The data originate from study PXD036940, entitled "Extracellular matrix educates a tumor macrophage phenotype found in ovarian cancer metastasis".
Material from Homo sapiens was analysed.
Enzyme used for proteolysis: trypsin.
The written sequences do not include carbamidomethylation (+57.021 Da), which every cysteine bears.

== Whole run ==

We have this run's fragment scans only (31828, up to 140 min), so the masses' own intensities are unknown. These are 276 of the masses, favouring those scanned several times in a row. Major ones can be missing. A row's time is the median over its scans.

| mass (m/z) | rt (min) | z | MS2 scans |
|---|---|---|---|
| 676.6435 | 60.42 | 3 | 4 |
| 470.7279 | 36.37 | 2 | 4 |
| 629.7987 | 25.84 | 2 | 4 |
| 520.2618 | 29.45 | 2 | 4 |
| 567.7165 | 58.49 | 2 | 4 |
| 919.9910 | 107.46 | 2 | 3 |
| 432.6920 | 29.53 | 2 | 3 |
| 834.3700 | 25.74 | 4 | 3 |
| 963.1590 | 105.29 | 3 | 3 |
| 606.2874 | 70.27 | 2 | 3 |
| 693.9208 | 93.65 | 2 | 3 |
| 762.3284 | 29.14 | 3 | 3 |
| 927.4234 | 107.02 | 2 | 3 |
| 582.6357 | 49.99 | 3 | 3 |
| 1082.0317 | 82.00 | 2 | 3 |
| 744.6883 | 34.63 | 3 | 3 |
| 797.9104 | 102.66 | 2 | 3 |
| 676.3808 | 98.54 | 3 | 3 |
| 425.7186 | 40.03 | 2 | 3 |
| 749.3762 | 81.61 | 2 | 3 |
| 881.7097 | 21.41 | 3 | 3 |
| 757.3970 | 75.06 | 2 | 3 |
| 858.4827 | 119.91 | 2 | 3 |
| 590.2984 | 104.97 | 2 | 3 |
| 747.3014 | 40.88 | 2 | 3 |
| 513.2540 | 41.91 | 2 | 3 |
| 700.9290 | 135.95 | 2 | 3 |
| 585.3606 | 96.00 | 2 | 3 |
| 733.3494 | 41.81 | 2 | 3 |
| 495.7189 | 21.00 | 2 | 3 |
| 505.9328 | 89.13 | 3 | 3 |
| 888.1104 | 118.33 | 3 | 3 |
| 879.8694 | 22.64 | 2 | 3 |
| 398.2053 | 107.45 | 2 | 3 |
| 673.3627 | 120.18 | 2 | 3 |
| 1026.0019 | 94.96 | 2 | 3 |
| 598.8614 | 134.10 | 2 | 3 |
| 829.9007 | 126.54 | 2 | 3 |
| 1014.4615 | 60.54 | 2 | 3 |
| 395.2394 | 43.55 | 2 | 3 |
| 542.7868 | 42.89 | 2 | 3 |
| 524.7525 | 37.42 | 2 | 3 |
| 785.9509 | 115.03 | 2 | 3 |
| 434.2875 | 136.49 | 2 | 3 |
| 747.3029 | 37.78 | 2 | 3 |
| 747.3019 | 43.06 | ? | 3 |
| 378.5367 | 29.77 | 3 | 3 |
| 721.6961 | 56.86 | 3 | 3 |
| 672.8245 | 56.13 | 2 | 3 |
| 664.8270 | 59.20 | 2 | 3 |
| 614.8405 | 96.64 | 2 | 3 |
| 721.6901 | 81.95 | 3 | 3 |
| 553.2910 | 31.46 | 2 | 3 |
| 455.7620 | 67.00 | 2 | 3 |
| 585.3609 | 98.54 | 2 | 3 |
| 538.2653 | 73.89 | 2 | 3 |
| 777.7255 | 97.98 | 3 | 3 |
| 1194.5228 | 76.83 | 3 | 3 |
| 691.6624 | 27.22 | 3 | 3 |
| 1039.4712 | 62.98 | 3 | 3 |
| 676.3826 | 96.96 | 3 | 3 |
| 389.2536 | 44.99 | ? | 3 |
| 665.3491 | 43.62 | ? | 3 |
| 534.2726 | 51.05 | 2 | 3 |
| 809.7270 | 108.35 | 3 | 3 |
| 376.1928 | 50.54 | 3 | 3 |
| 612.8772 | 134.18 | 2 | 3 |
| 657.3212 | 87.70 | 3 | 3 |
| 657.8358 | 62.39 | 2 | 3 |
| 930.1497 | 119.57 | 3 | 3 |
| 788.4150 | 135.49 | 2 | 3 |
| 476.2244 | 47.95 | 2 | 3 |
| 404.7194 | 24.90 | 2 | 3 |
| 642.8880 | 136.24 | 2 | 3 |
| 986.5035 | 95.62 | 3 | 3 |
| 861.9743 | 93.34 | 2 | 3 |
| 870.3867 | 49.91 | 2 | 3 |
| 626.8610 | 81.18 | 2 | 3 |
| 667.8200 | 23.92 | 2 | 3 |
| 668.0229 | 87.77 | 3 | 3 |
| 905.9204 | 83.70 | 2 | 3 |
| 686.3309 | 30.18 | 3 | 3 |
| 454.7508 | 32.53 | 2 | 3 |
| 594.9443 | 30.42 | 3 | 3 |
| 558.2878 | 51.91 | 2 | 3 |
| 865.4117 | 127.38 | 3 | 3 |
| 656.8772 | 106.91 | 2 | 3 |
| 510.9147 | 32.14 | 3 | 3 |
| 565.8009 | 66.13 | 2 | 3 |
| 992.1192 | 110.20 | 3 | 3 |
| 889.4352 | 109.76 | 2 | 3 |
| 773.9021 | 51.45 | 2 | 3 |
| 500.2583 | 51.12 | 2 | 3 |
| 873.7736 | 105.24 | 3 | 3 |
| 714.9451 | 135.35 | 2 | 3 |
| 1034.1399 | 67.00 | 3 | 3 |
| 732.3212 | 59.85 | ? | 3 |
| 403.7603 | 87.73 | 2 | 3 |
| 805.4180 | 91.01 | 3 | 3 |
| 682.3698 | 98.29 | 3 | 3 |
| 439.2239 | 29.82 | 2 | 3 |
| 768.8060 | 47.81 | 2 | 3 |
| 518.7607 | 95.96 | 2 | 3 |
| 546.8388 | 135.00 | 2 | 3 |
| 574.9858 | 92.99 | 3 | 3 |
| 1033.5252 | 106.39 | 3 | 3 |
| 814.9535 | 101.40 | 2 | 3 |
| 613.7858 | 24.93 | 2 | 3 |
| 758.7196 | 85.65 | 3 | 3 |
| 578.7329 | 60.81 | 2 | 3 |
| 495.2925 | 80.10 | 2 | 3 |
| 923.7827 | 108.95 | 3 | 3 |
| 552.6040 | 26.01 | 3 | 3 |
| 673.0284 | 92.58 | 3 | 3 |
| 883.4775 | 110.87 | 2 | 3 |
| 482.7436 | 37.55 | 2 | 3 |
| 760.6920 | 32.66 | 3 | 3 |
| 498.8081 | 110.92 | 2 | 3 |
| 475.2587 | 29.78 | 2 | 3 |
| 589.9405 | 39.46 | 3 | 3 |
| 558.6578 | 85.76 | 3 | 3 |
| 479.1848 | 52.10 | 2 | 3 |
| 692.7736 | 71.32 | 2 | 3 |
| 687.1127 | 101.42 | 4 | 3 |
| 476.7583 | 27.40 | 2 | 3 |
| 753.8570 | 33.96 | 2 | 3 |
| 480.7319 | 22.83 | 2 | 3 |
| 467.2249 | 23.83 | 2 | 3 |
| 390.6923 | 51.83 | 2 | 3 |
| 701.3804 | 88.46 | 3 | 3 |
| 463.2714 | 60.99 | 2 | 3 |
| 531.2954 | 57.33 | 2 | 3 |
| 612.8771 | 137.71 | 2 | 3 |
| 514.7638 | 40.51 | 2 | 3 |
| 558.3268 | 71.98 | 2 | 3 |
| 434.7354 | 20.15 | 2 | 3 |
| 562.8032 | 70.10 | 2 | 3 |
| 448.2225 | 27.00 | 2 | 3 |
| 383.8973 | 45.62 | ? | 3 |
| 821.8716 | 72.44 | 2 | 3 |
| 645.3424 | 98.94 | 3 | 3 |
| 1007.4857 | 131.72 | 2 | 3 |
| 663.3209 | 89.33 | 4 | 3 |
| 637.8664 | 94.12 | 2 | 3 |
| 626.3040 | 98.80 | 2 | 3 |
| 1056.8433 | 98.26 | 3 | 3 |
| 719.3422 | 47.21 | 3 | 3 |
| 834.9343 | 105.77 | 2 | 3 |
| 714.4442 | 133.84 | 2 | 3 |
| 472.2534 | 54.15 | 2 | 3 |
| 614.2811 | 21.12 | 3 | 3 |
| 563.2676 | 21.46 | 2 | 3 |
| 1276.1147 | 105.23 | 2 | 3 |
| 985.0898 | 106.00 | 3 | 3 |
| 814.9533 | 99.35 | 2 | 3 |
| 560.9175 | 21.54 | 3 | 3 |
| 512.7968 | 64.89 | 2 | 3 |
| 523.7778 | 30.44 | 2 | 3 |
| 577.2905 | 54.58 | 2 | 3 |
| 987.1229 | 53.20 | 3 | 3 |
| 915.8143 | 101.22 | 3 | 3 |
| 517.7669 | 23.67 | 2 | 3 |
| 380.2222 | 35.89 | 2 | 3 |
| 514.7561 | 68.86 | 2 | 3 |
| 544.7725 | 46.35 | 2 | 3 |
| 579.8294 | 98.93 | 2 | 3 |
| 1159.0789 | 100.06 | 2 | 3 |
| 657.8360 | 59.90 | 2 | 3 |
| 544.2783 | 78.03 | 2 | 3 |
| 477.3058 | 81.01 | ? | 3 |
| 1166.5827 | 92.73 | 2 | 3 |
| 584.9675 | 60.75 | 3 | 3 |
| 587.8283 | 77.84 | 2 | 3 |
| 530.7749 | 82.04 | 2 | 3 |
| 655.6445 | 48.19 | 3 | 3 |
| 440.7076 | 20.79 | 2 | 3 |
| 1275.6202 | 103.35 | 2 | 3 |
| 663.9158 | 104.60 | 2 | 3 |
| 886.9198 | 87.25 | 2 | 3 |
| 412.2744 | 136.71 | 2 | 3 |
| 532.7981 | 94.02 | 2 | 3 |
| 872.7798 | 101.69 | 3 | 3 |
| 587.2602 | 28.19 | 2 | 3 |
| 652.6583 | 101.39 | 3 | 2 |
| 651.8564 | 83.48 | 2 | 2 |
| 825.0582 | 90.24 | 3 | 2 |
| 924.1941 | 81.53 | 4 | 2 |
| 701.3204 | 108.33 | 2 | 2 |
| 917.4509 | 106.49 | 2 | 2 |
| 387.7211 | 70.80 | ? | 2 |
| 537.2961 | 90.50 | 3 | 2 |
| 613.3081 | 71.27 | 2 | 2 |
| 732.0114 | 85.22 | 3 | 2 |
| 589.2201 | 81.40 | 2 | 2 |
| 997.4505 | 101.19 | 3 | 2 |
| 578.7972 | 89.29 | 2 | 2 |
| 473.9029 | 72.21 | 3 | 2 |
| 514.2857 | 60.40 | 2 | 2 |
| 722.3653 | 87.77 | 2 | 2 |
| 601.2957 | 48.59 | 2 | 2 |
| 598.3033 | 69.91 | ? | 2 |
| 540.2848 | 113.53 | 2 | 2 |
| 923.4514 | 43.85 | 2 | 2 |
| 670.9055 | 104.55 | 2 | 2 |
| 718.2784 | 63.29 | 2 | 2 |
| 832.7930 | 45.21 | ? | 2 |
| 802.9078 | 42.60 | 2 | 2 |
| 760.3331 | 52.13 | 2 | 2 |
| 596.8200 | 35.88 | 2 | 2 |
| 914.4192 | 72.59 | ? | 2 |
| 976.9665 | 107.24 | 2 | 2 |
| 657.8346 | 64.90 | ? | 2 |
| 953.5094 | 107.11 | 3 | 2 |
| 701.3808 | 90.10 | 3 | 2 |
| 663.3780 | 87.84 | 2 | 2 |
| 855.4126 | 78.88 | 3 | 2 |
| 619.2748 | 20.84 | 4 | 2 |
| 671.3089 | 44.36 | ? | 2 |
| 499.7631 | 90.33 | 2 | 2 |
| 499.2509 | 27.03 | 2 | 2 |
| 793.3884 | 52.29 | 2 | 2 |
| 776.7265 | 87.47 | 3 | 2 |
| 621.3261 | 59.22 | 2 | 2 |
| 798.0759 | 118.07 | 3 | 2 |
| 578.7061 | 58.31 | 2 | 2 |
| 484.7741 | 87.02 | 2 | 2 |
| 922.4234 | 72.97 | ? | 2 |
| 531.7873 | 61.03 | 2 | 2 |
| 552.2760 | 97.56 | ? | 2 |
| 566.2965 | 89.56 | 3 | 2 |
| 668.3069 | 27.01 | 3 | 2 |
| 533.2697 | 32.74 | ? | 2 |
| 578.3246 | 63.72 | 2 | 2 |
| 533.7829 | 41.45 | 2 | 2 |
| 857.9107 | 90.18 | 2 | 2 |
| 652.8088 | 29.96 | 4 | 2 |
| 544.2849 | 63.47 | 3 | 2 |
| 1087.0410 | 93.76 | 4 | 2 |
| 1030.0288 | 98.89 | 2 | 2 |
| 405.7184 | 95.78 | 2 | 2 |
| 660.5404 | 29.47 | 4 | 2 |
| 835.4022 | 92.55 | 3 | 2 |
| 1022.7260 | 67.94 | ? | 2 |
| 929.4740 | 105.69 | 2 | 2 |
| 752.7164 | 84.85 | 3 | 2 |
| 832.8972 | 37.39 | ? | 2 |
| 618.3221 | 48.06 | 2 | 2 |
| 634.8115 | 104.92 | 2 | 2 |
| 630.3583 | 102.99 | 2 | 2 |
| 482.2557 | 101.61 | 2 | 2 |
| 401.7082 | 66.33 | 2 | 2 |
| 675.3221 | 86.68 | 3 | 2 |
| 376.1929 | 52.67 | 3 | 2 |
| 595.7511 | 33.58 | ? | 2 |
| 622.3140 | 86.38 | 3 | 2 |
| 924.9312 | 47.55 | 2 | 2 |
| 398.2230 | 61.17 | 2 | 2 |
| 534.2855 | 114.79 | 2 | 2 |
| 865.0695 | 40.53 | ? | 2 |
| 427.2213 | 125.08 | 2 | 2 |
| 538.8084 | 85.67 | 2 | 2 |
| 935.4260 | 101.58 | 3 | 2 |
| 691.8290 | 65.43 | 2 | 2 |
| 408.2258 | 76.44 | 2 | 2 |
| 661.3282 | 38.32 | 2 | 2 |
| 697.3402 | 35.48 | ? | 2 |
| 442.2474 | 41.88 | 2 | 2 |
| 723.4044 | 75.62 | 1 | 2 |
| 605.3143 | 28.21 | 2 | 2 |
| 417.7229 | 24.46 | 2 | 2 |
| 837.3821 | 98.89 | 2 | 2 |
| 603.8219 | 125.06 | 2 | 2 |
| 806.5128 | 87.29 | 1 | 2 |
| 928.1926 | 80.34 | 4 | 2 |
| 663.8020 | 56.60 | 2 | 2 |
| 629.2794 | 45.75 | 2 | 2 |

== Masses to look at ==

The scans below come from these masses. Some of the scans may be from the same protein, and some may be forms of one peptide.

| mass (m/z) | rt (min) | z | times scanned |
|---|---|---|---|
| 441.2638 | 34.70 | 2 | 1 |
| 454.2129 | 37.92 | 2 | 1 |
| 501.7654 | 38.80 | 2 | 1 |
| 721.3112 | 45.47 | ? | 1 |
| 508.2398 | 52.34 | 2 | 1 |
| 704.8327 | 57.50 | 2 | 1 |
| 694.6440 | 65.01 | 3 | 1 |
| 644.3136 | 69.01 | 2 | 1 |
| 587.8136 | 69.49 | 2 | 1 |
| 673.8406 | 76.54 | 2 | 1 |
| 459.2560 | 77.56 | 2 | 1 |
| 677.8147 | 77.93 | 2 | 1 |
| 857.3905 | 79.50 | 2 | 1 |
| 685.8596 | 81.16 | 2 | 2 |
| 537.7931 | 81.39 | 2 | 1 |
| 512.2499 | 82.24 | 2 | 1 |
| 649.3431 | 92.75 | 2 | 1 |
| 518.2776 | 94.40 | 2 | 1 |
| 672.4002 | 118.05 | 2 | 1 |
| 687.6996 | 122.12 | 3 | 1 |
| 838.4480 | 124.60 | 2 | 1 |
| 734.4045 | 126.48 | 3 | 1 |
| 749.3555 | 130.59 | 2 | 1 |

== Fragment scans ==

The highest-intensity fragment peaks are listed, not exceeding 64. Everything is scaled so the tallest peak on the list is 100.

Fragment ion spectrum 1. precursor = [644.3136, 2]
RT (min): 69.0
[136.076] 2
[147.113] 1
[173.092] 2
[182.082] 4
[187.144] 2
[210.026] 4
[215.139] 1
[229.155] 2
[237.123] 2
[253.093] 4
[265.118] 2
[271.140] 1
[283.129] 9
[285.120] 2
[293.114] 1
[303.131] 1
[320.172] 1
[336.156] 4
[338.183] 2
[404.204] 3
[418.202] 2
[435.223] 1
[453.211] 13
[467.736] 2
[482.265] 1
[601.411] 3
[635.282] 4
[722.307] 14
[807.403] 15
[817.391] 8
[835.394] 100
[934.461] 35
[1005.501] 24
Best hit: SLHDPDGLVATY
How sure: 99%
Marked peaks:
[136.076] 2 = imm(Y)
[147.113] 1 = unassigned
[173.092] 2 = internal AT
[182.082] 4 = y1+
[187.144] 2 = unassigned
[210.026] 4 = unassigned
[215.139] 1 = unassigned
[229.155] 2 = unassigned
[237.123] 2 = unassigned
[253.093] 4 = internal HD
[265.118] 2 = y2-H2O+
[271.140] 1 = unassigned
[283.129] 9 = y2+
[285.120] 2 = unassigned
[293.114] 1 = unassigned
[303.131] 1 = unassigned
[320.172] 1 = b3-H2O+
[336.156] 4 = y3-H2O+
[338.183] 2 = b3+
[404.204] 3 = unassigned
[418.202] 2 = b8++
[435.223] 1 = y4-H2O+
[453.211] 13 = b4+
[467.736] 2 = b9++
[482.265] 1 = internal PDGLV
[601.411] 3 = unassigned
[635.282] 4 = unassigned
[722.307] 14 = b7+
[807.403] 15 = a8+
[817.391] 8 = b8-H2O+
[835.394] 100 = b8+
[934.461] 35 = b9+
[1005.501] 24 = b10+

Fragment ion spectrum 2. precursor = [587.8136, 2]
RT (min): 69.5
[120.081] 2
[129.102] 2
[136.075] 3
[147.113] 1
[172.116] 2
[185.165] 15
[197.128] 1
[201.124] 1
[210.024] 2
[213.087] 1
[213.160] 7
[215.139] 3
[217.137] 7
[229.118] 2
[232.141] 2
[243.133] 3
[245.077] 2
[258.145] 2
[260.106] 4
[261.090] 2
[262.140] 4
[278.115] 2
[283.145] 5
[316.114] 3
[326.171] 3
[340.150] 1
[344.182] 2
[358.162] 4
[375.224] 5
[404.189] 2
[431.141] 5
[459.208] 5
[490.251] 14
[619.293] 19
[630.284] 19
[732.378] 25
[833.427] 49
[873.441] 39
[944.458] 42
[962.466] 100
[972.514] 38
Best hit: VLETLEDIDK
How sure: 99%
Marked peaks:
[120.081] 2 = unassigned
[129.102] 2 = y1-H2O+
[136.075] 3 = unassigned
[147.113] 1 = y1+
[172.116] 2 = unassigned
[185.165] 15 = a2+
[197.128] 1 = internal TL-H2O
[201.124] 1 = internal DI-CO
[210.024] 2 = unassigned
[213.087] 1 = unassigned
[213.160] 7 = b2+
[215.139] 3 = internal TL
[217.137] 7 = unassigned
[229.118] 2 = internal DI
[232.141] 2 = unassigned
[243.133] 3 = internal LE
[245.077] 2 = internal ED
[258.145] 2 = unassigned
[260.106] 4 = unassigned
[261.090] 2 = unassigned
[262.140] 4 = y2+
[278.115] 2 = unassigned
[283.145] 5 = unassigned
[316.114] 3 = unassigned
[326.171] 3 = internal LET-H2O
[340.150] 1 = internal LED-H2O
[344.182] 2 = internal LET
[358.162] 4 = internal LED
[375.224] 5 = y3+
[404.189] 2 = unassigned
[431.141] 5 = unassigned
[459.208] 5 = internal TLED
[490.251] 14 = y4+
[619.293] 19 = y5+
[630.284] 19 = unassigned
[732.378] 25 = y6+
[833.427] 49 = y7+
[873.441] 39 = unassigned
[944.458] 42 = y8-H2O+
[962.466] 100 = y8+
[972.514] 38 = unassigned

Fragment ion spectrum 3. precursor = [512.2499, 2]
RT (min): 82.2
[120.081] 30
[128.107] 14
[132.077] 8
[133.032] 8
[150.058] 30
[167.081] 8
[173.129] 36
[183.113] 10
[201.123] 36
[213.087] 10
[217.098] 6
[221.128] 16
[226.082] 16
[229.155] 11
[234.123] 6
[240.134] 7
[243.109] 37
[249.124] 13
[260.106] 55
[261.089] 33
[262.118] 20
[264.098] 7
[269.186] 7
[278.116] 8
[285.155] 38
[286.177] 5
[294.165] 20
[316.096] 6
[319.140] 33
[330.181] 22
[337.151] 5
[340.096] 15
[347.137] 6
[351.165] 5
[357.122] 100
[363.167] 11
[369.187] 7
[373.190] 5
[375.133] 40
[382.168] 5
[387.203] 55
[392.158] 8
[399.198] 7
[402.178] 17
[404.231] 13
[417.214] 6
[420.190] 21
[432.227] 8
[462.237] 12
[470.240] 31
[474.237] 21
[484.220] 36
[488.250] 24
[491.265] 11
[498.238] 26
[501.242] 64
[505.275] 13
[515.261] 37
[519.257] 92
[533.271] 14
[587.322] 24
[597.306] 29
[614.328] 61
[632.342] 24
Best hit: VTFNGLNQM
How sure: 99%
Marked peaks:
[120.081] 30 = imm(F)
[128.107] 14 = unassigned
[132.077] 8 = unassigned
[133.032] 8 = unassigned
[150.058] 30 = y1+
[167.081] 8 = unassigned
[173.129] 36 = a2+
[183.113] 10 = b2-H2O+
[201.123] 36 = b2+
[213.087] 10 = unassigned
[217.098] 6 = unassigned
[221.128] 16 = unassigned
[226.082] 16 = unassigned
[229.155] 11 = unassigned
[234.123] 6 = unassigned
[240.134] 7 = unassigned
[243.109] 37 = unassigned
[249.124] 13 = unassigned
[260.106] 55 = y2-H2O+
[261.089] 33 = y2-NH3+
[262.118] 20 = unassigned
[264.098] 7 = unassigned
[269.186] 7 = unassigned
[278.116] 8 = y2+
[285.155] 38 = internal NGL
[286.177] 5 = unassigned
[294.165] 20 = unassigned
[316.096] 6 = unassigned
[319.140] 33 = internal FNG
[330.181] 22 = b3-H2O+
[337.151] 5 = unassigned
[340.096] 15 = unassigned
[347.137] 6 = unassigned
[351.165] 5 = unassigned
[357.122] 100 = unassigned
[363.167] 11 = internal TFN
[369.187] 7 = unassigned
[373.190] 5 = unassigned
[375.133] 40 = y3-NH3+
[382.168] 5 = unassigned
[387.203] 55 = unassigned
[392.158] 8 = y3+
[399.198] 7 = internal NGLN
[402.178] 17 = unassigned
[404.231] 13 = unassigned
[417.214] 6 = unassigned
[420.190] 21 = internal TFNG
[432.227] 8 = internal FNGL
[462.237] 12 = b4+
[470.240] 31 = unassigned
[474.237] 21 = unassigned
[484.220] 36 = unassigned
[488.250] 24 = unassigned
[491.265] 11 = unassigned
[498.238] 26 = unassigned
[501.242] 64 = b5-H2O+
[505.275] 13 = unassigned
[515.261] 37 = unassigned
[519.257] 92 = b5+
[533.271] 14 = unassigned
[587.322] 24 = unassigned
[597.306] 29 = unassigned
[614.328] 61 = b6-H2O+
[632.342] 24 = b6+

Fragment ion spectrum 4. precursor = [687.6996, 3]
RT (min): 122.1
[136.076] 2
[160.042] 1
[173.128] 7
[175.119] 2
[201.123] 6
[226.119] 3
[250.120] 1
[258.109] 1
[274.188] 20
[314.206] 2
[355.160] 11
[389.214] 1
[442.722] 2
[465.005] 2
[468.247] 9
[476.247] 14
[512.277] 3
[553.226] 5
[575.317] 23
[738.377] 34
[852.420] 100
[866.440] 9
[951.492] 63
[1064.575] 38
Best hit: SLLSEPQELLVNYVSDVR
How sure: 99%
Marked peaks:
[136.076] 2 = imm(Y)
[160.042] 1 = unassigned
[173.128] 7 = a2+
[175.119] 2 = y1+
[201.123] 6 = b2+
[226.119] 3 = internal PQ
[250.120] 1 = unassigned
[258.109] 1 = internal QE
[274.188] 20 = y2+
[314.206] 2 = b3+
[355.160] 11 = internal EPQ
[389.214] 1 = y3+
[442.722] 2 = unassigned
[465.005] 2 = unassigned
[468.247] 9 = internal PQEL
[476.247] 14 = y4+
[512.277] 3 = b5-H2O+
[553.226] 5 = unassigned
[575.317] 23 = y5+
[738.377] 34 = y6+
[852.420] 100 = y7+
[866.440] 9 = unassigned
[951.492] 63 = y8+
[1064.575] 38 = y9+

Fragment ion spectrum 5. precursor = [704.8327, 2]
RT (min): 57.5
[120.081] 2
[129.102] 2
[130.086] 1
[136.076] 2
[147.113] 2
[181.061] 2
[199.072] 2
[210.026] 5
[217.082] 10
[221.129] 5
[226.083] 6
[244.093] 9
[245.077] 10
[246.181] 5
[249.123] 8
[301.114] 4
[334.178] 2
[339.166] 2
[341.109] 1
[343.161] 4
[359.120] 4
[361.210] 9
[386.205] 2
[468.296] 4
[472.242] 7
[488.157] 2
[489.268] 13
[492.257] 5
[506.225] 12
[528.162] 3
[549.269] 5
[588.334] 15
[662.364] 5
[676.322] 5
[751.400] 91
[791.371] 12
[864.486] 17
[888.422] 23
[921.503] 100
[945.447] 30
Best hit: DENEGIYVQDVK
How sure: 99%
Marked peaks:
[120.081] 2 = unassigned
[129.102] 2 = y1-H2O+
[130.086] 1 = y1-NH3+
[136.076] 2 = imm(Y)
[147.113] 2 = y1+
[181.061] 2 = unassigned
[199.072] 2 = unassigned
[210.026] 5 = unassigned
[217.082] 10 = a2+
[221.129] 5 = unassigned
[226.083] 6 = internal EN-H2O
[244.093] 9 = internal EN
[245.077] 10 = b2+
[246.181] 5 = y2+
[249.123] 8 = unassigned
[301.114] 4 = internal NEG
[334.178] 2 = internal GIY
[339.166] 2 = unassigned
[341.109] 1 = b3-H2O+
[343.161] 4 = internal VQD
[359.120] 4 = b3+
[361.210] 9 = y3+
[386.205] 2 = unassigned
[468.296] 4 = unassigned
[472.242] 7 = y4-NH3+
[488.157] 2 = b4+
[489.268] 13 = y4+
[492.257] 5 = unassigned
[506.225] 12 = internal YVQD
[528.162] 3 = b5-NH3+
[549.269] 5 = unassigned
[588.334] 15 = y5+
[662.364] 5 = unassigned
[676.322] 5 = unassigned
[751.400] 91 = y6+
[791.371] 12 = unassigned
[864.486] 17 = y7+
[888.422] 23 = unassigned
[921.503] 100 = y8+
[945.447] 30 = unassigned

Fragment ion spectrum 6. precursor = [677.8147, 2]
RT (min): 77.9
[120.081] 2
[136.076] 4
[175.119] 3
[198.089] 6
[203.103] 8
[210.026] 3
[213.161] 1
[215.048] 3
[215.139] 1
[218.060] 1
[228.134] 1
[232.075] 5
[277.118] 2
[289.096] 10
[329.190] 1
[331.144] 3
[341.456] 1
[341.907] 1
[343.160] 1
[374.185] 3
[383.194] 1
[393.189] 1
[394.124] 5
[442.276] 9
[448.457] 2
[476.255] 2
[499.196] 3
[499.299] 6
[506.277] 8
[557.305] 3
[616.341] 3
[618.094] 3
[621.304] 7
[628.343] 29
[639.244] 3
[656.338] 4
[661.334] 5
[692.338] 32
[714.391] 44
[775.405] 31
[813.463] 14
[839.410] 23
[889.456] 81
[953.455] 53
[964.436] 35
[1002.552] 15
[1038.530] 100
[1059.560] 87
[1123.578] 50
Best hit: ACGLNFADLM[+15.9949]AR
How sure: 99%
Marked peaks:
[120.081] 2 = imm(F)
[136.076] 4 = unassigned
[175.119] 3 = y1+
[198.089] 6 = unassigned
[203.103] 8 = unassigned
[210.026] 3 = unassigned
[213.161] 1 = unassigned
[215.048] 3 = unassigned
[215.139] 1 = unassigned
[218.060] 1 = unassigned
[228.134] 1 = unassigned
[232.075] 5 = b2+
[277.118] 2 = unassigned
[289.096] 10 = b3+
[329.190] 1 = unassigned
[331.144] 3 = internal CGL
[341.456] 1 = unassigned
[341.907] 1 = unassigned
[343.160] 1 = unassigned
[374.185] 3 = unassigned
[383.194] 1 = unassigned
[393.189] 1 = y3+
[394.124] 5 = unassigned
[442.276] 9 = y4-CH4SO+
[448.457] 2 = unassigned
[476.255] 2 = unassigned
[499.196] 3 = b5-NH3+
[499.299] 6 = unassigned
[506.277] 8 = y4+
[557.305] 3 = y5-CH4SO+
[616.341] 3 = unassigned
[618.094] 3 = unassigned
[621.304] 7 = y5+
[628.343] 29 = y6-CH4SO+
[639.244] 3 = unassigned
[656.338] 4 = unassigned
[661.334] 5 = unassigned
[692.338] 32 = y6+
[714.391] 44 = unassigned
[775.405] 31 = y7-CH4SO+
[813.463] 14 = unassigned
[839.410] 23 = y7+
[889.456] 81 = y8-CH4SO+
[953.455] 53 = y8+
[964.436] 35 = unassigned
[1002.552] 15 = unassigned
[1038.530] 100 = unassigned
[1059.560] 87 = y10-CH4SO+
[1123.578] 50 = unassigned

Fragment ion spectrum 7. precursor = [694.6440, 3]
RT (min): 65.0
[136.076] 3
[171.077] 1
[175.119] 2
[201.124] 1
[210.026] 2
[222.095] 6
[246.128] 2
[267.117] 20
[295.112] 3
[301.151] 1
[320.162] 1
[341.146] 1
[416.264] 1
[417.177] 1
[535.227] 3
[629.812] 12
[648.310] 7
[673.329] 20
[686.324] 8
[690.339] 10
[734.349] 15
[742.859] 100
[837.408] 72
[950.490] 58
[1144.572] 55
Best hit: MYSTDPENGHIFNCIQR
How sure: 99%
Marked peaks:
[136.076] 3 = imm(Y)
[171.077] 1 = unassigned
[175.119] 2 = y1+
[201.124] 1 = unassigned
[210.026] 2 = unassigned
[222.095] 6 = unassigned
[246.128] 2 = unassigned
[267.117] 20 = a2+
[295.112] 3 = b2+
[301.151] 1 = unassigned
[320.162] 1 = unassigned
[341.146] 1 = internal PEN
[416.264] 1 = y3+
[417.177] 1 = unassigned
[535.227] 3 = internal PENGH
[629.812] 12 = y10++
[648.310] 7 = internal PENGHI
[673.329] 20 = unassigned
[686.324] 8 = unassigned
[690.339] 10 = y5+
[734.349] 15 = y12-NH3++
[742.859] 100 = y12++
[837.408] 72 = y6+
[950.490] 58 = y7+
[1144.572] 55 = y9+

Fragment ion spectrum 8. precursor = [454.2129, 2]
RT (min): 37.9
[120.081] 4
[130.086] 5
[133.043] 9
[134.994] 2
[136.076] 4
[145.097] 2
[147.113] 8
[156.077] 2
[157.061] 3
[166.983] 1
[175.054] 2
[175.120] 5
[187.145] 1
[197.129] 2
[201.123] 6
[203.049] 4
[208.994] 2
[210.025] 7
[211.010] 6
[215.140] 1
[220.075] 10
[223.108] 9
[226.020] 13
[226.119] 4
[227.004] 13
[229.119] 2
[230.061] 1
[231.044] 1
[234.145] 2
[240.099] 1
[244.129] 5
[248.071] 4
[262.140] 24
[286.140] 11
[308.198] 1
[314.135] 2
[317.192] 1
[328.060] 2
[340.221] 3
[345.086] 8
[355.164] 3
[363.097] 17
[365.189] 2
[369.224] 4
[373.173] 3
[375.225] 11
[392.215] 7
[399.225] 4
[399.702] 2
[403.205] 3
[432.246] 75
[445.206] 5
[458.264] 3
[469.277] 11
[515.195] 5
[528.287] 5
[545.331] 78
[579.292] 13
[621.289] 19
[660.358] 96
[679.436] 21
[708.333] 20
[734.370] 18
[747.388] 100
Best hit: CSDLGLDK
How sure: 99%
Marked peaks:
[120.081] 4 = unassigned
[130.086] 5 = y1-NH3+
[133.043] 9 = a1+
[134.994] 2 = unassigned
[136.076] 4 = unassigned
[145.097] 2 = unassigned
[147.113] 8 = y1+
[156.077] 2 = unassigned
[157.061] 3 = unassigned
[166.983] 1 = unassigned
[175.054] 2 = unassigned
[175.120] 5 = unassigned
[187.145] 1 = unassigned
[197.129] 2 = unassigned
[201.123] 6 = internal DL-CO
[203.049] 4 = unassigned
[208.994] 2 = unassigned
[210.025] 7 = unassigned
[211.010] 6 = unassigned
[215.140] 1 = unassigned
[220.075] 10 = a2+
[223.108] 9 = unassigned
[226.020] 13 = unassigned
[226.119] 4 = unassigned
[227.004] 13 = unassigned
[229.119] 2 = internal DL
[230.061] 1 = b2-H2O+
[231.044] 1 = unassigned
[234.145] 2 = unassigned
[240.099] 1 = unassigned
[244.129] 5 = y2-H2O+
[248.071] 4 = b2+
[262.140] 24 = y2+
[286.140] 11 = internal DLG
[308.198] 1 = unassigned
[314.135] 2 = unassigned
[317.192] 1 = unassigned
[328.060] 2 = unassigned
[340.221] 3 = unassigned
[345.086] 8 = b3-H2O+
[355.164] 3 = unassigned
[363.097] 17 = b3+
[365.189] 2 = unassigned
[369.224] 4 = unassigned
[373.173] 3 = internal SDLG
[375.225] 11 = y3+
[392.215] 7 = unassigned
[399.225] 4 = internal DLGL
[399.702] 2 = unassigned
[403.205] 3 = unassigned
[432.246] 75 = y4+
[445.206] 5 = precursor-H2O++
[458.264] 3 = unassigned
[469.277] 11 = unassigned
[515.195] 5 = b5-H2O+
[528.287] 5 = unassigned
[545.331] 78 = y5+
[579.292] 13 = unassigned
[621.289] 19 = unassigned
[660.358] 96 = y6+
[679.436] 21 = unassigned
[708.333] 20 = unassigned
[734.370] 18 = unassigned
[747.388] 100 = y7+

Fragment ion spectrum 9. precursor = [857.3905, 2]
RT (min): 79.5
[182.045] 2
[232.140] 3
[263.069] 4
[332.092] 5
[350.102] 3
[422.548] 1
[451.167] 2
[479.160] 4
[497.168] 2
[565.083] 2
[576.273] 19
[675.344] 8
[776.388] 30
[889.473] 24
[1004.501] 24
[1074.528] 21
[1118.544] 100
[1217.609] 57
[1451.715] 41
Best hit: N[+0.9840]M[+15.9949]SFVNDLTVTQDGR
How sure: 99%
Marked peaks:
[182.045] 2 = unassigned
[232.140] 3 = y2+
[263.069] 4 = b2+
[332.092] 5 = b3-H2O+
[350.102] 3 = b3+
[422.548] 1 = unassigned
[451.167] 2 = unassigned
[479.160] 4 = b4-H2O+
[497.168] 2 = b4+
[565.083] 2 = unassigned
[576.273] 19 = y5+
[675.344] 8 = y6+
[776.388] 30 = y7+
[889.473] 24 = y8+
[1004.501] 24 = y9+
[1074.528] 21 = unassigned
[1118.544] 100 = y10+
[1217.609] 57 = y11+
[1451.715] 41 = y13+

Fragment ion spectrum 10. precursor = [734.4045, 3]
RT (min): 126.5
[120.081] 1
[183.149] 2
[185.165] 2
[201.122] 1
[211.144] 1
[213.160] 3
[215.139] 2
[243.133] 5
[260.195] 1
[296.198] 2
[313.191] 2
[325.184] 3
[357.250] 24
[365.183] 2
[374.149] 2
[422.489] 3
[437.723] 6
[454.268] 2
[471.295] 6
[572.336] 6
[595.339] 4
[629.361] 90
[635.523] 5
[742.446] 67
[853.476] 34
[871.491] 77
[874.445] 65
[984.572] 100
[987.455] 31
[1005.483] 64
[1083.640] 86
Best hit: VTFNGLNQMIVIELGTNPLK
How sure: 99%
Marked peaks:
[120.081] 1 = imm(F)
[183.149] 2 = internal PL-CO
[185.165] 2 = internal IV-CO
[201.122] 1 = b2+
[211.144] 1 = internal PL
[213.160] 3 = internal IV
[215.139] 2 = internal IE-CO
[243.133] 5 = internal IE
[260.195] 1 = y2+
[296.198] 2 = unassigned
[313.191] 2 = unassigned
[325.184] 3 = unassigned
[357.250] 24 = y3+
[365.183] 2 = unassigned
[374.149] 2 = internal NQM
[422.489] 3 = unassigned
[437.723] 6 = unassigned
[454.268] 2 = y4-NH3+
[471.295] 6 = y4+
[572.336] 6 = y5+
[595.339] 4 = unassigned
[629.361] 90 = y6+
[635.523] 5 = unassigned
[742.446] 67 = y7+
[853.476] 34 = y8-H2O+
[871.491] 77 = y8+
[874.445] 65 = b8+
[984.572] 100 = y9+
[987.455] 31 = unassigned
[1005.483] 64 = b9+
[1083.640] 86 = y10+

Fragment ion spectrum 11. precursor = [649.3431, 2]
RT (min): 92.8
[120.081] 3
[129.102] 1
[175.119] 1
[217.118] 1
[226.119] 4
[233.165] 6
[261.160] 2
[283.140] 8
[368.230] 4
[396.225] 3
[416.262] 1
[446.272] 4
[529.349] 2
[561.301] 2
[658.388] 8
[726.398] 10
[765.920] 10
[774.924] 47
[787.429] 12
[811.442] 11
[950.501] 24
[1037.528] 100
Best hit: FLSYEELLQR
How sure: 99%
Marked peaks:
[120.081] 3 = imm(F)
[129.102] 1 = unassigned
[175.119] 1 = y1+
[217.118] 1 = unassigned
[226.119] 4 = unassigned
[233.165] 6 = a2+
[261.160] 2 = b2+
[283.140] 8 = unassigned
[368.230] 4 = unassigned
[396.225] 3 = unassigned
[416.262] 1 = y3+
[446.272] 4 = unassigned
[529.349] 2 = y4+
[561.301] 2 = unassigned
[658.388] 8 = y5+
[726.398] 10 = unassigned
[765.920] 10 = unassigned
[774.924] 47 = unassigned
[787.429] 12 = y6+
[811.442] 11 = unassigned
[950.501] 24 = y7+
[1037.528] 100 = y8+

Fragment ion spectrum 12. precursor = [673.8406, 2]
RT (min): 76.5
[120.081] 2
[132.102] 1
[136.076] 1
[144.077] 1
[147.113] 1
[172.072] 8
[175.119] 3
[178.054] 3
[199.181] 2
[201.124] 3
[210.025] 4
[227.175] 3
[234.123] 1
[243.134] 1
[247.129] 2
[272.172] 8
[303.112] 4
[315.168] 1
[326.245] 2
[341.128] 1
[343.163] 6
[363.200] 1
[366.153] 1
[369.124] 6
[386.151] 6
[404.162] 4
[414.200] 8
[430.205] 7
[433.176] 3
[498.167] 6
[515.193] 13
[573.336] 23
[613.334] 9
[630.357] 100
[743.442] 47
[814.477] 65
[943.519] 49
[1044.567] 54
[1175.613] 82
Best hit: [+43.0058]-QMTEAIGPSTIR
How sure: 90%
Marked peaks:
[120.081] 2 = unassigned
[132.102] 1 = unassigned
[136.076] 1 = unassigned
[144.077] 1 = a1+
[147.113] 1 = unassigned
[172.072] 8 = b1+
[175.119] 3 = y1+
[178.054] 3 = unassigned
[199.181] 2 = unassigned
[201.124] 3 = unassigned
[210.025] 4 = unassigned
[227.175] 3 = unassigned
[234.123] 1 = unassigned
[243.134] 1 = unassigned
[247.129] 2 = unassigned
[272.172] 8 = unassigned
[303.112] 4 = b2+
[315.168] 1 = unassigned
[326.245] 2 = unassigned
[341.128] 1 = unassigned
[343.163] 6 = internal GPST
[363.200] 1 = unassigned
[366.153] 1 = unassigned
[369.124] 6 = unassigned
[386.151] 6 = b3-H2O+
[404.162] 4 = b3+
[414.200] 8 = unassigned
[430.205] 7 = unassigned
[433.176] 3 = internal MTEA
[498.167] 6 = unassigned
[515.193] 13 = b4-H2O+
[573.336] 23 = y5+
[613.334] 9 = y6-NH3+
[630.357] 100 = y6+
[743.442] 47 = y7+
[814.477] 65 = y8+
[943.519] 49 = y9+
[1044.567] 54 = y10+
[1175.613] 82 = y11+

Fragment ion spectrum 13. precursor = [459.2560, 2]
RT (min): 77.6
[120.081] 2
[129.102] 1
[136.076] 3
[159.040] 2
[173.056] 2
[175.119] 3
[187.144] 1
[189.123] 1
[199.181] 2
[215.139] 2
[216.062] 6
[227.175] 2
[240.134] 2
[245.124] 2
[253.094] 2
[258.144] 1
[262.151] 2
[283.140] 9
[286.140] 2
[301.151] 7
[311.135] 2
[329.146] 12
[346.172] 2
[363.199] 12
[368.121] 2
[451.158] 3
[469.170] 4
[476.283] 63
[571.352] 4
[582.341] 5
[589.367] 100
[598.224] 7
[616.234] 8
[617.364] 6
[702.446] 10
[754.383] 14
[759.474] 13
Best hit: [+43.0058]-DGLILTSR
How sure: 90%
Marked peaks:
[120.081] 2 = unassigned
[129.102] 1 = unassigned
[136.076] 3 = unassigned
[159.040] 2 = b1+
[173.056] 2 = unassigned
[175.119] 3 = y1+
[187.144] 1 = internal LT-CO
[189.123] 1 = unassigned
[199.181] 2 = internal LI-CO
[215.139] 2 = internal LT
[216.062] 6 = b2+
[227.175] 2 = internal LI
[240.134] 2 = unassigned
[245.124] 2 = y2-NH3+
[253.094] 2 = unassigned
[258.144] 1 = unassigned
[262.151] 2 = y2+
[283.140] 9 = unassigned
[286.140] 2 = unassigned
[301.151] 7 = a3+
[311.135] 2 = b3-H2O+
[329.146] 12 = b3+
[346.172] 2 = y3-NH3+
[363.199] 12 = y3+
[368.121] 2 = unassigned
[451.158] 3 = unassigned
[469.170] 4 = unassigned
[476.283] 63 = y4+
[571.352] 4 = y5-H2O+
[582.341] 5 = unassigned
[589.367] 100 = y5+
[598.224] 7 = unassigned
[616.234] 8 = unassigned
[617.364] 6 = unassigned
[702.446] 10 = y6+
[754.383] 14 = unassigned
[759.474] 13 = y7+

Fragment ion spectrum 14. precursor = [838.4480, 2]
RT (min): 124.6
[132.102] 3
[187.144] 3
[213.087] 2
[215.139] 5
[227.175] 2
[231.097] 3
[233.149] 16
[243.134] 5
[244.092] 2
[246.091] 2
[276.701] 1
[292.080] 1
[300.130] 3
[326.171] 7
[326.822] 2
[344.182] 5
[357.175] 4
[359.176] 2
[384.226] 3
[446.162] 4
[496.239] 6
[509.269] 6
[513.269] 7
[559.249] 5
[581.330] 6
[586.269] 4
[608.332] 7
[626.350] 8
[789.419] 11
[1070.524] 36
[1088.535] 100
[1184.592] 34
Best hit: VGLNELYNGQILETI
How sure: 99%
Marked peaks:
[132.102] 3 = y1+
[187.144] 3 = unassigned
[213.087] 2 = internal ET-H2O
[215.139] 5 = y2-H2O+
[227.175] 2 = internal IL
[231.097] 3 = internal ET
[233.149] 16 = y2+
[243.134] 5 = internal EL
[244.092] 2 = internal NE
[246.091] 2 = unassigned
[276.701] 1 = unassigned
[292.080] 1 = unassigned
[300.130] 3 = internal NGQ
[326.171] 7 = unassigned
[326.822] 2 = unassigned
[344.182] 5 = y3-H2O+
[357.175] 4 = internal LNE
[359.176] 2 = unassigned
[384.226] 3 = b4+
[446.162] 4 = unassigned
[496.239] 6 = b5-NH3+
[509.269] 6 = unassigned
[513.269] 7 = b5+
[559.249] 5 = unassigned
[581.330] 6 = unassigned
[586.269] 4 = unassigned
[608.332] 7 = unassigned
[626.350] 8 = b6+
[789.419] 11 = b7+
[1070.524] 36 = b10-H2O+
[1088.535] 100 = b10+
[1184.592] 34 = b11-NH3+

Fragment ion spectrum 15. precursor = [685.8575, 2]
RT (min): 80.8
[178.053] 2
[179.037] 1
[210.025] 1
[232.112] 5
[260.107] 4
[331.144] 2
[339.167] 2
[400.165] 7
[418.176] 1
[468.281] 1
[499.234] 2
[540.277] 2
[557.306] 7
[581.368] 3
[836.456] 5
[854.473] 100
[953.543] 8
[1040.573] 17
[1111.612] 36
Best hit: CVASVPSIPGLN[+0.9840]R
How sure: 80%
Marked peaks:
[178.053] 2 = unassigned
[179.037] 1 = unassigned
[210.025] 1 = unassigned
[232.112] 5 = a2+
[260.107] 4 = b2+
[331.144] 2 = b3+
[339.167] 2 = unassigned
[400.165] 7 = b4-H2O+
[418.176] 1 = b4+
[468.281] 1 = unassigned
[499.234] 2 = b5-H2O+
[540.277] 2 = y5-NH3+
[557.306] 7 = y5+
[581.368] 3 = unassigned
[836.456] 5 = y8-H2O+
[854.473] 100 = y8+
[953.543] 8 = y9+
[1040.573] 17 = y10+
[1111.612] 36 = y11+

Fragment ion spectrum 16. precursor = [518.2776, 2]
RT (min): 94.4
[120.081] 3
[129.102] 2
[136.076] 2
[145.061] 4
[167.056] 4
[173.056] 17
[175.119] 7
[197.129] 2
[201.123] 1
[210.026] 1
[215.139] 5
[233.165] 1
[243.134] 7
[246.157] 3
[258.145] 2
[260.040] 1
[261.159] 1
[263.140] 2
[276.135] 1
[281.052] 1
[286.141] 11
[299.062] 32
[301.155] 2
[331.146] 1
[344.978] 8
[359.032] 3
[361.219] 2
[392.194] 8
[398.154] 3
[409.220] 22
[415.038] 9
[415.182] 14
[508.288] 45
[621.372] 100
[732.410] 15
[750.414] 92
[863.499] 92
Best hit: [+43.0058]-ELELVYAR
How sure: 90%
Marked peaks:
[120.081] 3 = unassigned
[129.102] 2 = unassigned
[136.076] 2 = imm(Y)
[145.061] 4 = a1+
[167.056] 4 = unassigned
[173.056] 17 = b1+
[175.119] 7 = y1+
[197.129] 2 = unassigned
[201.123] 1 = unassigned
[210.026] 1 = unassigned
[215.139] 5 = internal LE-CO
[233.165] 1 = unassigned
[243.134] 7 = internal LE
[246.157] 3 = y2+
[258.145] 2 = a2+
[260.040] 1 = unassigned
[261.159] 1 = unassigned
[263.140] 2 = internal VY
[276.135] 1 = unassigned
[281.052] 1 = unassigned
[286.141] 11 = b2+
[299.062] 32 = unassigned
[301.155] 2 = unassigned
[331.146] 1 = unassigned
[344.978] 8 = unassigned
[359.032] 3 = unassigned
[361.219] 2 = unassigned
[392.194] 8 = y3-NH3+
[398.154] 3 = unassigned
[409.220] 22 = y3+
[415.038] 9 = unassigned
[415.182] 14 = b3+
[508.288] 45 = y4+
[621.372] 100 = y5+
[732.410] 15 = y6-H2O+
[750.414] 92 = y6+
[863.499] 92 = y7+

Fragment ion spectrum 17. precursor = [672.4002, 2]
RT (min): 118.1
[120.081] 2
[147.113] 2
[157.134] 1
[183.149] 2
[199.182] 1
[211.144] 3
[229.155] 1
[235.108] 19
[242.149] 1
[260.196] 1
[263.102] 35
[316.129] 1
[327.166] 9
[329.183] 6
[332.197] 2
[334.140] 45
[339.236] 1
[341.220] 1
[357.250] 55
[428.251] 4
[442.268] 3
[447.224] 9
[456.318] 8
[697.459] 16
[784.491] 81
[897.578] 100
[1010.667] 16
Best hit: DFALLSLQVPLK
How sure: 99%
Marked peaks:
[120.081] 2 = imm(F)
[147.113] 2 = y1+
[157.134] 1 = unassigned
[183.149] 2 = internal PL-CO
[199.182] 1 = unassigned
[211.144] 3 = internal PL
[229.155] 1 = unassigned
[235.108] 19 = a2+
[242.149] 1 = internal LQ
[260.196] 1 = y2+
[263.102] 35 = b2+
[316.129] 1 = b3-H2O+
[327.166] 9 = unassigned
[329.183] 6 = internal SLQ
[332.197] 2 = internal FAL
[334.140] 45 = b3+
[339.236] 1 = unassigned
[341.220] 1 = internal LQV
[357.250] 55 = y3+
[428.251] 4 = internal SLQV
[442.268] 3 = internal LSLQ
[447.224] 9 = b4+
[456.318] 8 = y4+
[697.459] 16 = y6+
[784.491] 81 = y7+
[897.578] 100 = y8+
[1010.667] 16 = y9+

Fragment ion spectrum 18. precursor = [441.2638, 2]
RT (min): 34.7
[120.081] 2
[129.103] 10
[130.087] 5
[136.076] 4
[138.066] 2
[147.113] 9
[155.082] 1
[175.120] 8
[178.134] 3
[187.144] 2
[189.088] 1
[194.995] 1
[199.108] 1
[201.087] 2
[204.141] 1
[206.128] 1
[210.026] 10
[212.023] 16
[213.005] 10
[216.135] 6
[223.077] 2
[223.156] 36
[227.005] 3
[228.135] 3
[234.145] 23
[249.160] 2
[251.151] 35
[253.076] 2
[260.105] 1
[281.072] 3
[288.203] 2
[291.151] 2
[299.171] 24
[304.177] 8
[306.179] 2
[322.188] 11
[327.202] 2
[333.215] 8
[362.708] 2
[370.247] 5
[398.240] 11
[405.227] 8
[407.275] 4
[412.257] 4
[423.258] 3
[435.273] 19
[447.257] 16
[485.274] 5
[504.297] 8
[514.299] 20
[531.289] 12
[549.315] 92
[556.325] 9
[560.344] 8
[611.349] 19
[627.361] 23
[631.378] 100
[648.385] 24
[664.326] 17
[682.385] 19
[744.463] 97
Best hit: HLAINVSK
How sure: 99%
Marked peaks:
[120.081] 2 = unassigned
[129.103] 10 = y1-H2O+
[130.087] 5 = y1-NH3+
[136.076] 4 = unassigned
[138.066] 2 = unassigned
[147.113] 9 = y1+
[155.082] 1 = unassigned
[175.120] 8 = unassigned
[178.134] 3 = unassigned
[187.144] 2 = unassigned
[189.088] 1 = unassigned
[194.995] 1 = unassigned
[199.108] 1 = unassigned
[201.087] 2 = unassigned
[204.141] 1 = unassigned
[206.128] 1 = unassigned
[210.026] 10 = unassigned
[212.023] 16 = unassigned
[213.005] 10 = unassigned
[216.135] 6 = y2-H2O+
[223.077] 2 = unassigned
[223.156] 36 = a2+
[227.005] 3 = unassigned
[228.135] 3 = internal IN
[234.145] 23 = y2+
[249.160] 2 = unassigned
[251.151] 35 = b2+
[253.076] 2 = unassigned
[260.105] 1 = unassigned
[281.072] 3 = unassigned
[288.203] 2 = unassigned
[291.151] 2 = unassigned
[299.171] 24 = internal AIN
[304.177] 8 = b3-H2O+
[306.179] 2 = unassigned
[322.188] 11 = b3+
[327.202] 2 = internal INV
[333.215] 8 = y3+
[362.708] 2 = unassigned
[370.247] 5 = unassigned
[398.240] 11 = internal AINV
[405.227] 8 = unassigned
[407.275] 4 = a4+
[412.257] 4 = internal LAIN
[423.258] 3 = unassigned
[435.273] 19 = b4+
[447.257] 16 = y4+
[485.274] 5 = unassigned
[504.297] 8 = unassigned
[514.299] 20 = unassigned
[531.289] 12 = unassigned
[549.315] 92 = b5+
[556.325] 9 = unassigned
[560.344] 8 = y5+
[611.349] 19 = unassigned
[627.361] 23 = unassigned
[631.378] 100 = y6+
[648.385] 24 = b6+
[664.326] 17 = unassigned
[682.385] 19 = unassigned
[744.463] 97 = y7+

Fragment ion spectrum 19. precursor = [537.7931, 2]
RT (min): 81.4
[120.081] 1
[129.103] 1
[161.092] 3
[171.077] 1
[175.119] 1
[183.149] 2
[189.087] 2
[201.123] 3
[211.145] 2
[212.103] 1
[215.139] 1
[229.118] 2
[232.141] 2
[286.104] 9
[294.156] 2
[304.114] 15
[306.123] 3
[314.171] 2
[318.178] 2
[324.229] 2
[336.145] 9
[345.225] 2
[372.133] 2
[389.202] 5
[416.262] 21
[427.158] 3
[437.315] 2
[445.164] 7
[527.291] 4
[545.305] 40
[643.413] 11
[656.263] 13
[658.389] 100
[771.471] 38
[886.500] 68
Best hit: TSDILEALGR
How sure: 99%
Marked peaks:
[120.081] 1 = unassigned
[129.103] 1 = unassigned
[161.092] 3 = a2+
[171.077] 1 = b2-H2O+
[175.119] 1 = y1+
[183.149] 2 = unassigned
[189.087] 2 = b2+
[201.123] 3 = internal DI-CO
[211.145] 2 = unassigned
[212.103] 1 = unassigned
[215.139] 1 = unassigned
[229.118] 2 = internal DI
[232.141] 2 = y2+
[286.104] 9 = b3-H2O+
[294.156] 2 = unassigned
[304.114] 15 = b3+
[306.123] 3 = unassigned
[314.171] 2 = internal LEA
[318.178] 2 = unassigned
[324.229] 2 = unassigned
[336.145] 9 = unassigned
[345.225] 2 = y3+
[372.133] 2 = unassigned
[389.202] 5 = unassigned
[416.262] 21 = y4+
[427.158] 3 = unassigned
[437.315] 2 = unassigned
[445.164] 7 = unassigned
[527.291] 4 = y5-H2O+
[545.305] 40 = y5+
[643.413] 11 = unassigned
[656.263] 13 = unassigned
[658.389] 100 = y6+
[771.471] 38 = y7+
[886.500] 68 = y8+

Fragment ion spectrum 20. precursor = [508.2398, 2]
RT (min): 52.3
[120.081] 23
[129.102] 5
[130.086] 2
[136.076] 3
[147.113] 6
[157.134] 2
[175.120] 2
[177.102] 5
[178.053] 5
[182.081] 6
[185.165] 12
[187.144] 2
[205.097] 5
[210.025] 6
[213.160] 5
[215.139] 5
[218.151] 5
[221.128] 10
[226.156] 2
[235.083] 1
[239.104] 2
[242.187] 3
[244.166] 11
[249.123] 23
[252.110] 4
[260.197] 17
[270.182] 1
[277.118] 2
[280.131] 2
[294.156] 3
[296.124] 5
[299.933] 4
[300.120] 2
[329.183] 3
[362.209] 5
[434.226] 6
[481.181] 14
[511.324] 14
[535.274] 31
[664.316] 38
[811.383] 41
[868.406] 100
Best hit: FGFETSEAK
How sure: 99%
Marked peaks:
[120.081] 23 = imm(F)
[129.102] 5 = y1-H2O+
[130.086] 2 = y1-NH3+
[136.076] 3 = unassigned
[147.113] 6 = y1+
[157.134] 2 = unassigned
[175.120] 2 = unassigned
[177.102] 5 = a2+
[178.053] 5 = unassigned
[182.081] 6 = unassigned
[185.165] 12 = unassigned
[187.144] 2 = unassigned
[205.097] 5 = b2+
[210.025] 6 = unassigned
[213.160] 5 = unassigned
[215.139] 5 = unassigned
[218.151] 5 = y2+
[221.128] 10 = unassigned
[226.156] 2 = unassigned
[235.083] 1 = unassigned
[239.104] 2 = unassigned
[242.187] 3 = unassigned
[244.166] 11 = unassigned
[249.123] 23 = internal FE-CO
[252.110] 4 = unassigned
[260.197] 17 = unassigned
[270.182] 1 = unassigned
[277.118] 2 = internal FE
[280.131] 2 = unassigned
[294.156] 3 = unassigned
[296.124] 5 = unassigned
[299.933] 4 = unassigned
[300.120] 2 = unassigned
[329.183] 3 = y3-H2O+
[362.209] 5 = unassigned
[434.226] 6 = y4+
[481.181] 14 = unassigned
[511.324] 14 = unassigned
[535.274] 31 = y5+
[664.316] 38 = y6+
[811.383] 41 = y7+
[868.406] 100 = y8+

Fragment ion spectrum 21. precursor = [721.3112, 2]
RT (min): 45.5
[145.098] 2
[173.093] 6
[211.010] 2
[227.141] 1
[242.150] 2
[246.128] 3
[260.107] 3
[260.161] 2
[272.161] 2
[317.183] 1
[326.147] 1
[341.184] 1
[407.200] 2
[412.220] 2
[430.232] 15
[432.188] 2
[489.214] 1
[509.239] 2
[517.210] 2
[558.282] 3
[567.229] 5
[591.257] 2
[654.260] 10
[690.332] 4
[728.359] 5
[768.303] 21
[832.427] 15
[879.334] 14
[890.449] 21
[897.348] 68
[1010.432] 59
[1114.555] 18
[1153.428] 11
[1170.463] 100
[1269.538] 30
Best hit: TAVCIENSCMEK
How sure: 99%
Marked peaks:
[145.098] 2 = a2+
[173.093] 6 = b2+
[211.010] 2 = unassigned
[227.141] 1 = unassigned
[242.150] 2 = unassigned
[246.128] 3 = unassigned
[260.107] 3 = internal VC
[260.161] 2 = unassigned
[272.161] 2 = b3+
[317.183] 1 = unassigned
[326.147] 1 = unassigned
[341.184] 1 = unassigned
[407.200] 2 = y3+
[412.220] 2 = unassigned
[430.232] 15 = unassigned
[432.188] 2 = b4+
[489.214] 1 = unassigned
[509.239] 2 = unassigned
[517.210] 2 = internal CIEN
[558.282] 3 = unassigned
[567.229] 5 = y4+
[591.257] 2 = unassigned
[654.260] 10 = y5+
[690.332] 4 = unassigned
[728.359] 5 = unassigned
[768.303] 21 = y6+
[832.427] 15 = unassigned
[879.334] 14 = y7-H2O+
[890.449] 21 = unassigned
[897.348] 68 = y7+
[1010.432] 59 = y8+
[1114.555] 18 = unassigned
[1153.428] 11 = y9-NH3+
[1170.463] 100 = y9+
[1269.538] 30 = y10+

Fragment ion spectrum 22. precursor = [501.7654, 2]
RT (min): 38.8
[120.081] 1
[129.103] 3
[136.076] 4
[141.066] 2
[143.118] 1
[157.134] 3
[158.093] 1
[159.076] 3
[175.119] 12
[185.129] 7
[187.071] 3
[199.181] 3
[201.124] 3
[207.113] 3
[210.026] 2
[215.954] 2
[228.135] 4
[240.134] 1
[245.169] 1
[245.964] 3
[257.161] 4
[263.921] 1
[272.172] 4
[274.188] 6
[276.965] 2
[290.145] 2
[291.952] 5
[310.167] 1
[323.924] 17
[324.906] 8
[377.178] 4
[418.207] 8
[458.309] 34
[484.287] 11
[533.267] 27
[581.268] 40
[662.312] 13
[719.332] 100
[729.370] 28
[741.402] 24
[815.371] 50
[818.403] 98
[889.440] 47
Best hit: IAVGEGVSDR
How sure: 99%
Marked peaks:
[120.081] 1 = unassigned
[129.103] 3 = unassigned
[136.076] 4 = unassigned
[141.066] 2 = unassigned
[143.118] 1 = unassigned
[157.134] 3 = a2+
[158.093] 1 = y1-NH3+
[159.076] 3 = internal GE-CO
[175.119] 12 = y1+
[185.129] 7 = b2+
[187.071] 3 = internal GE
[199.181] 3 = unassigned
[201.124] 3 = unassigned
[207.113] 3 = unassigned
[210.026] 2 = unassigned
[215.954] 2 = unassigned
[228.135] 4 = internal AVG
[240.134] 1 = unassigned
[245.169] 1 = unassigned
[245.964] 3 = unassigned
[257.161] 4 = unassigned
[263.921] 1 = unassigned
[272.172] 4 = unassigned
[274.188] 6 = unassigned
[276.965] 2 = unassigned
[290.145] 2 = y2+
[291.952] 5 = unassigned
[310.167] 1 = unassigned
[323.924] 17 = unassigned
[324.906] 8 = unassigned
[377.178] 4 = y3+
[418.207] 8 = unassigned
[458.309] 34 = unassigned
[484.287] 11 = unassigned
[533.267] 27 = y5+
[581.268] 40 = unassigned
[662.312] 13 = y6+
[719.332] 100 = y7+
[729.370] 28 = unassigned
[741.402] 24 = unassigned
[815.371] 50 = unassigned
[818.403] 98 = y8+
[889.440] 47 = y9+

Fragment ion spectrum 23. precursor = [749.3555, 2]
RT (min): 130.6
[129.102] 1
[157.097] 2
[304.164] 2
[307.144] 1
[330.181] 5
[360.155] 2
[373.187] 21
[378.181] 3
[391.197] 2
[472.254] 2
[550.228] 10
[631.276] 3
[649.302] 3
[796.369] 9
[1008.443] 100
Best hit: [+43.0058]-LFSVPDFVGDACK
How sure: 90%
Marked peaks:
[129.102] 1 = a1+
[157.097] 2 = b1+
[304.164] 2 = b2+
[307.144] 1 = y2+
[330.181] 5 = unassigned
[360.155] 2 = internal PDF
[373.187] 21 = b3-H2O+
[378.181] 3 = y3+
[391.197] 2 = b3+
[472.254] 2 = b4-H2O+
[550.228] 10 = y5+
[631.276] 3 = internal PDFVGD
[649.302] 3 = y6+
[796.369] 9 = y7+
[1008.443] 100 = y9+

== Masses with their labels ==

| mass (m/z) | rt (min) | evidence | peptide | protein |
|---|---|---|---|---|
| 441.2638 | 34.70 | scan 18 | HLAINVSK | MGST3 |
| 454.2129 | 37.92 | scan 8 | CSDLGLDK | DCN |
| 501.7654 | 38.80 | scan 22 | IAVGEGVSDR | VAT1 |
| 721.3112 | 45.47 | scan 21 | TAVCIENSCMEK | POSTN |
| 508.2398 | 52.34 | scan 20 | FGFETSEAK | MVP |
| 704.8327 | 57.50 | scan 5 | DENEGIYVQDVK | MVP |
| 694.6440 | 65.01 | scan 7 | MYSTDPENGHIFNCIQR | MGST3 |
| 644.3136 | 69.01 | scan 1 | SLHDPDGLVATY | APMAP |
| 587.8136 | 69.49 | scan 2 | VLETLEDIDK | RCN1 |
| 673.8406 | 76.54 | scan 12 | [+43.0058]-QMTEAIGPSTIR | MVP |
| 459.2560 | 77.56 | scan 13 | [+43.0058]-DGLILTSR | PARK7 |
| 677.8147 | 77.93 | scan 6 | ACGLNFADLM[+15.9949]AR | VAT1 |
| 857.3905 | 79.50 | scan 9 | N[+0.9840]M[+15.9949]SFVNDLTVTQDGR | APMAP |
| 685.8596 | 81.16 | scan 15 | CVASVPSIPGLN[+0.9840]R (uncertain) | MCAM, if the peptide is right |
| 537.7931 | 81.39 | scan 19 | TSDILEALGR | POSTN |
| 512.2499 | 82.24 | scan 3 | VTFNGLNQM | DCN |
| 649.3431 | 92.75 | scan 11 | FLSYEELLQR | ITIH5 |
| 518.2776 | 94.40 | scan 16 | [+43.0058]-ELELVYAR | MVP |
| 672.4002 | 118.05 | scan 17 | DFALLSLQVPLK | C4A (or a close relative) |
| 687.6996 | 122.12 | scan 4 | SLLSEPQELLVNYVSDVR | MCAM |
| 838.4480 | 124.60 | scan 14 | VGLNELYNGQILETI | POSTN |
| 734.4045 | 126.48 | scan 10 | VTFNGLNQMIVIELGTNPLK | DCN |
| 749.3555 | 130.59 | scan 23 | [+43.0058]-LFSVPDFVGDACK | MVP |

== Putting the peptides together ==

- Scans 1 and 9: 2 peptides of Adipocyte plasma membrane-associated protein (APMAP, Q9HDC9). These scans cover residues 196-210 and 376-387 of its 416 residues.
- Scans 3, 8 and 10: 3 peptides of Decorin (DCN, P07585). These scans cover residues 67-74 and 168-187 of its 359 residues.
- Scans 5, 12, 16, 20 and 23: 5 peptides of Major vault protein (MVP, Q14764). These scans cover residues 383-394, 561-573, 604-612, 767-774 and 797-808 of its 893 residues.
- Scans 6 and 22: 2 peptides of Synaptic vesicle membrane protein VAT-1 homolog (VAT1, Q99536). These scans cover residues 85-96 and 119-128 of its 393 residues.
- Scans 7 and 18: 2 peptides of Glutathione S-transferase 3, mitochondrial (MGST3, O14880). These scans cover residues 24-31 and 43-59 of its 152 residues.
- Scans 14, 19 and 21: 3 peptides of Periostin (POSTN, Q15063). These scans cover residues 256-265, 438-452 and 464-475 of its 836 residues.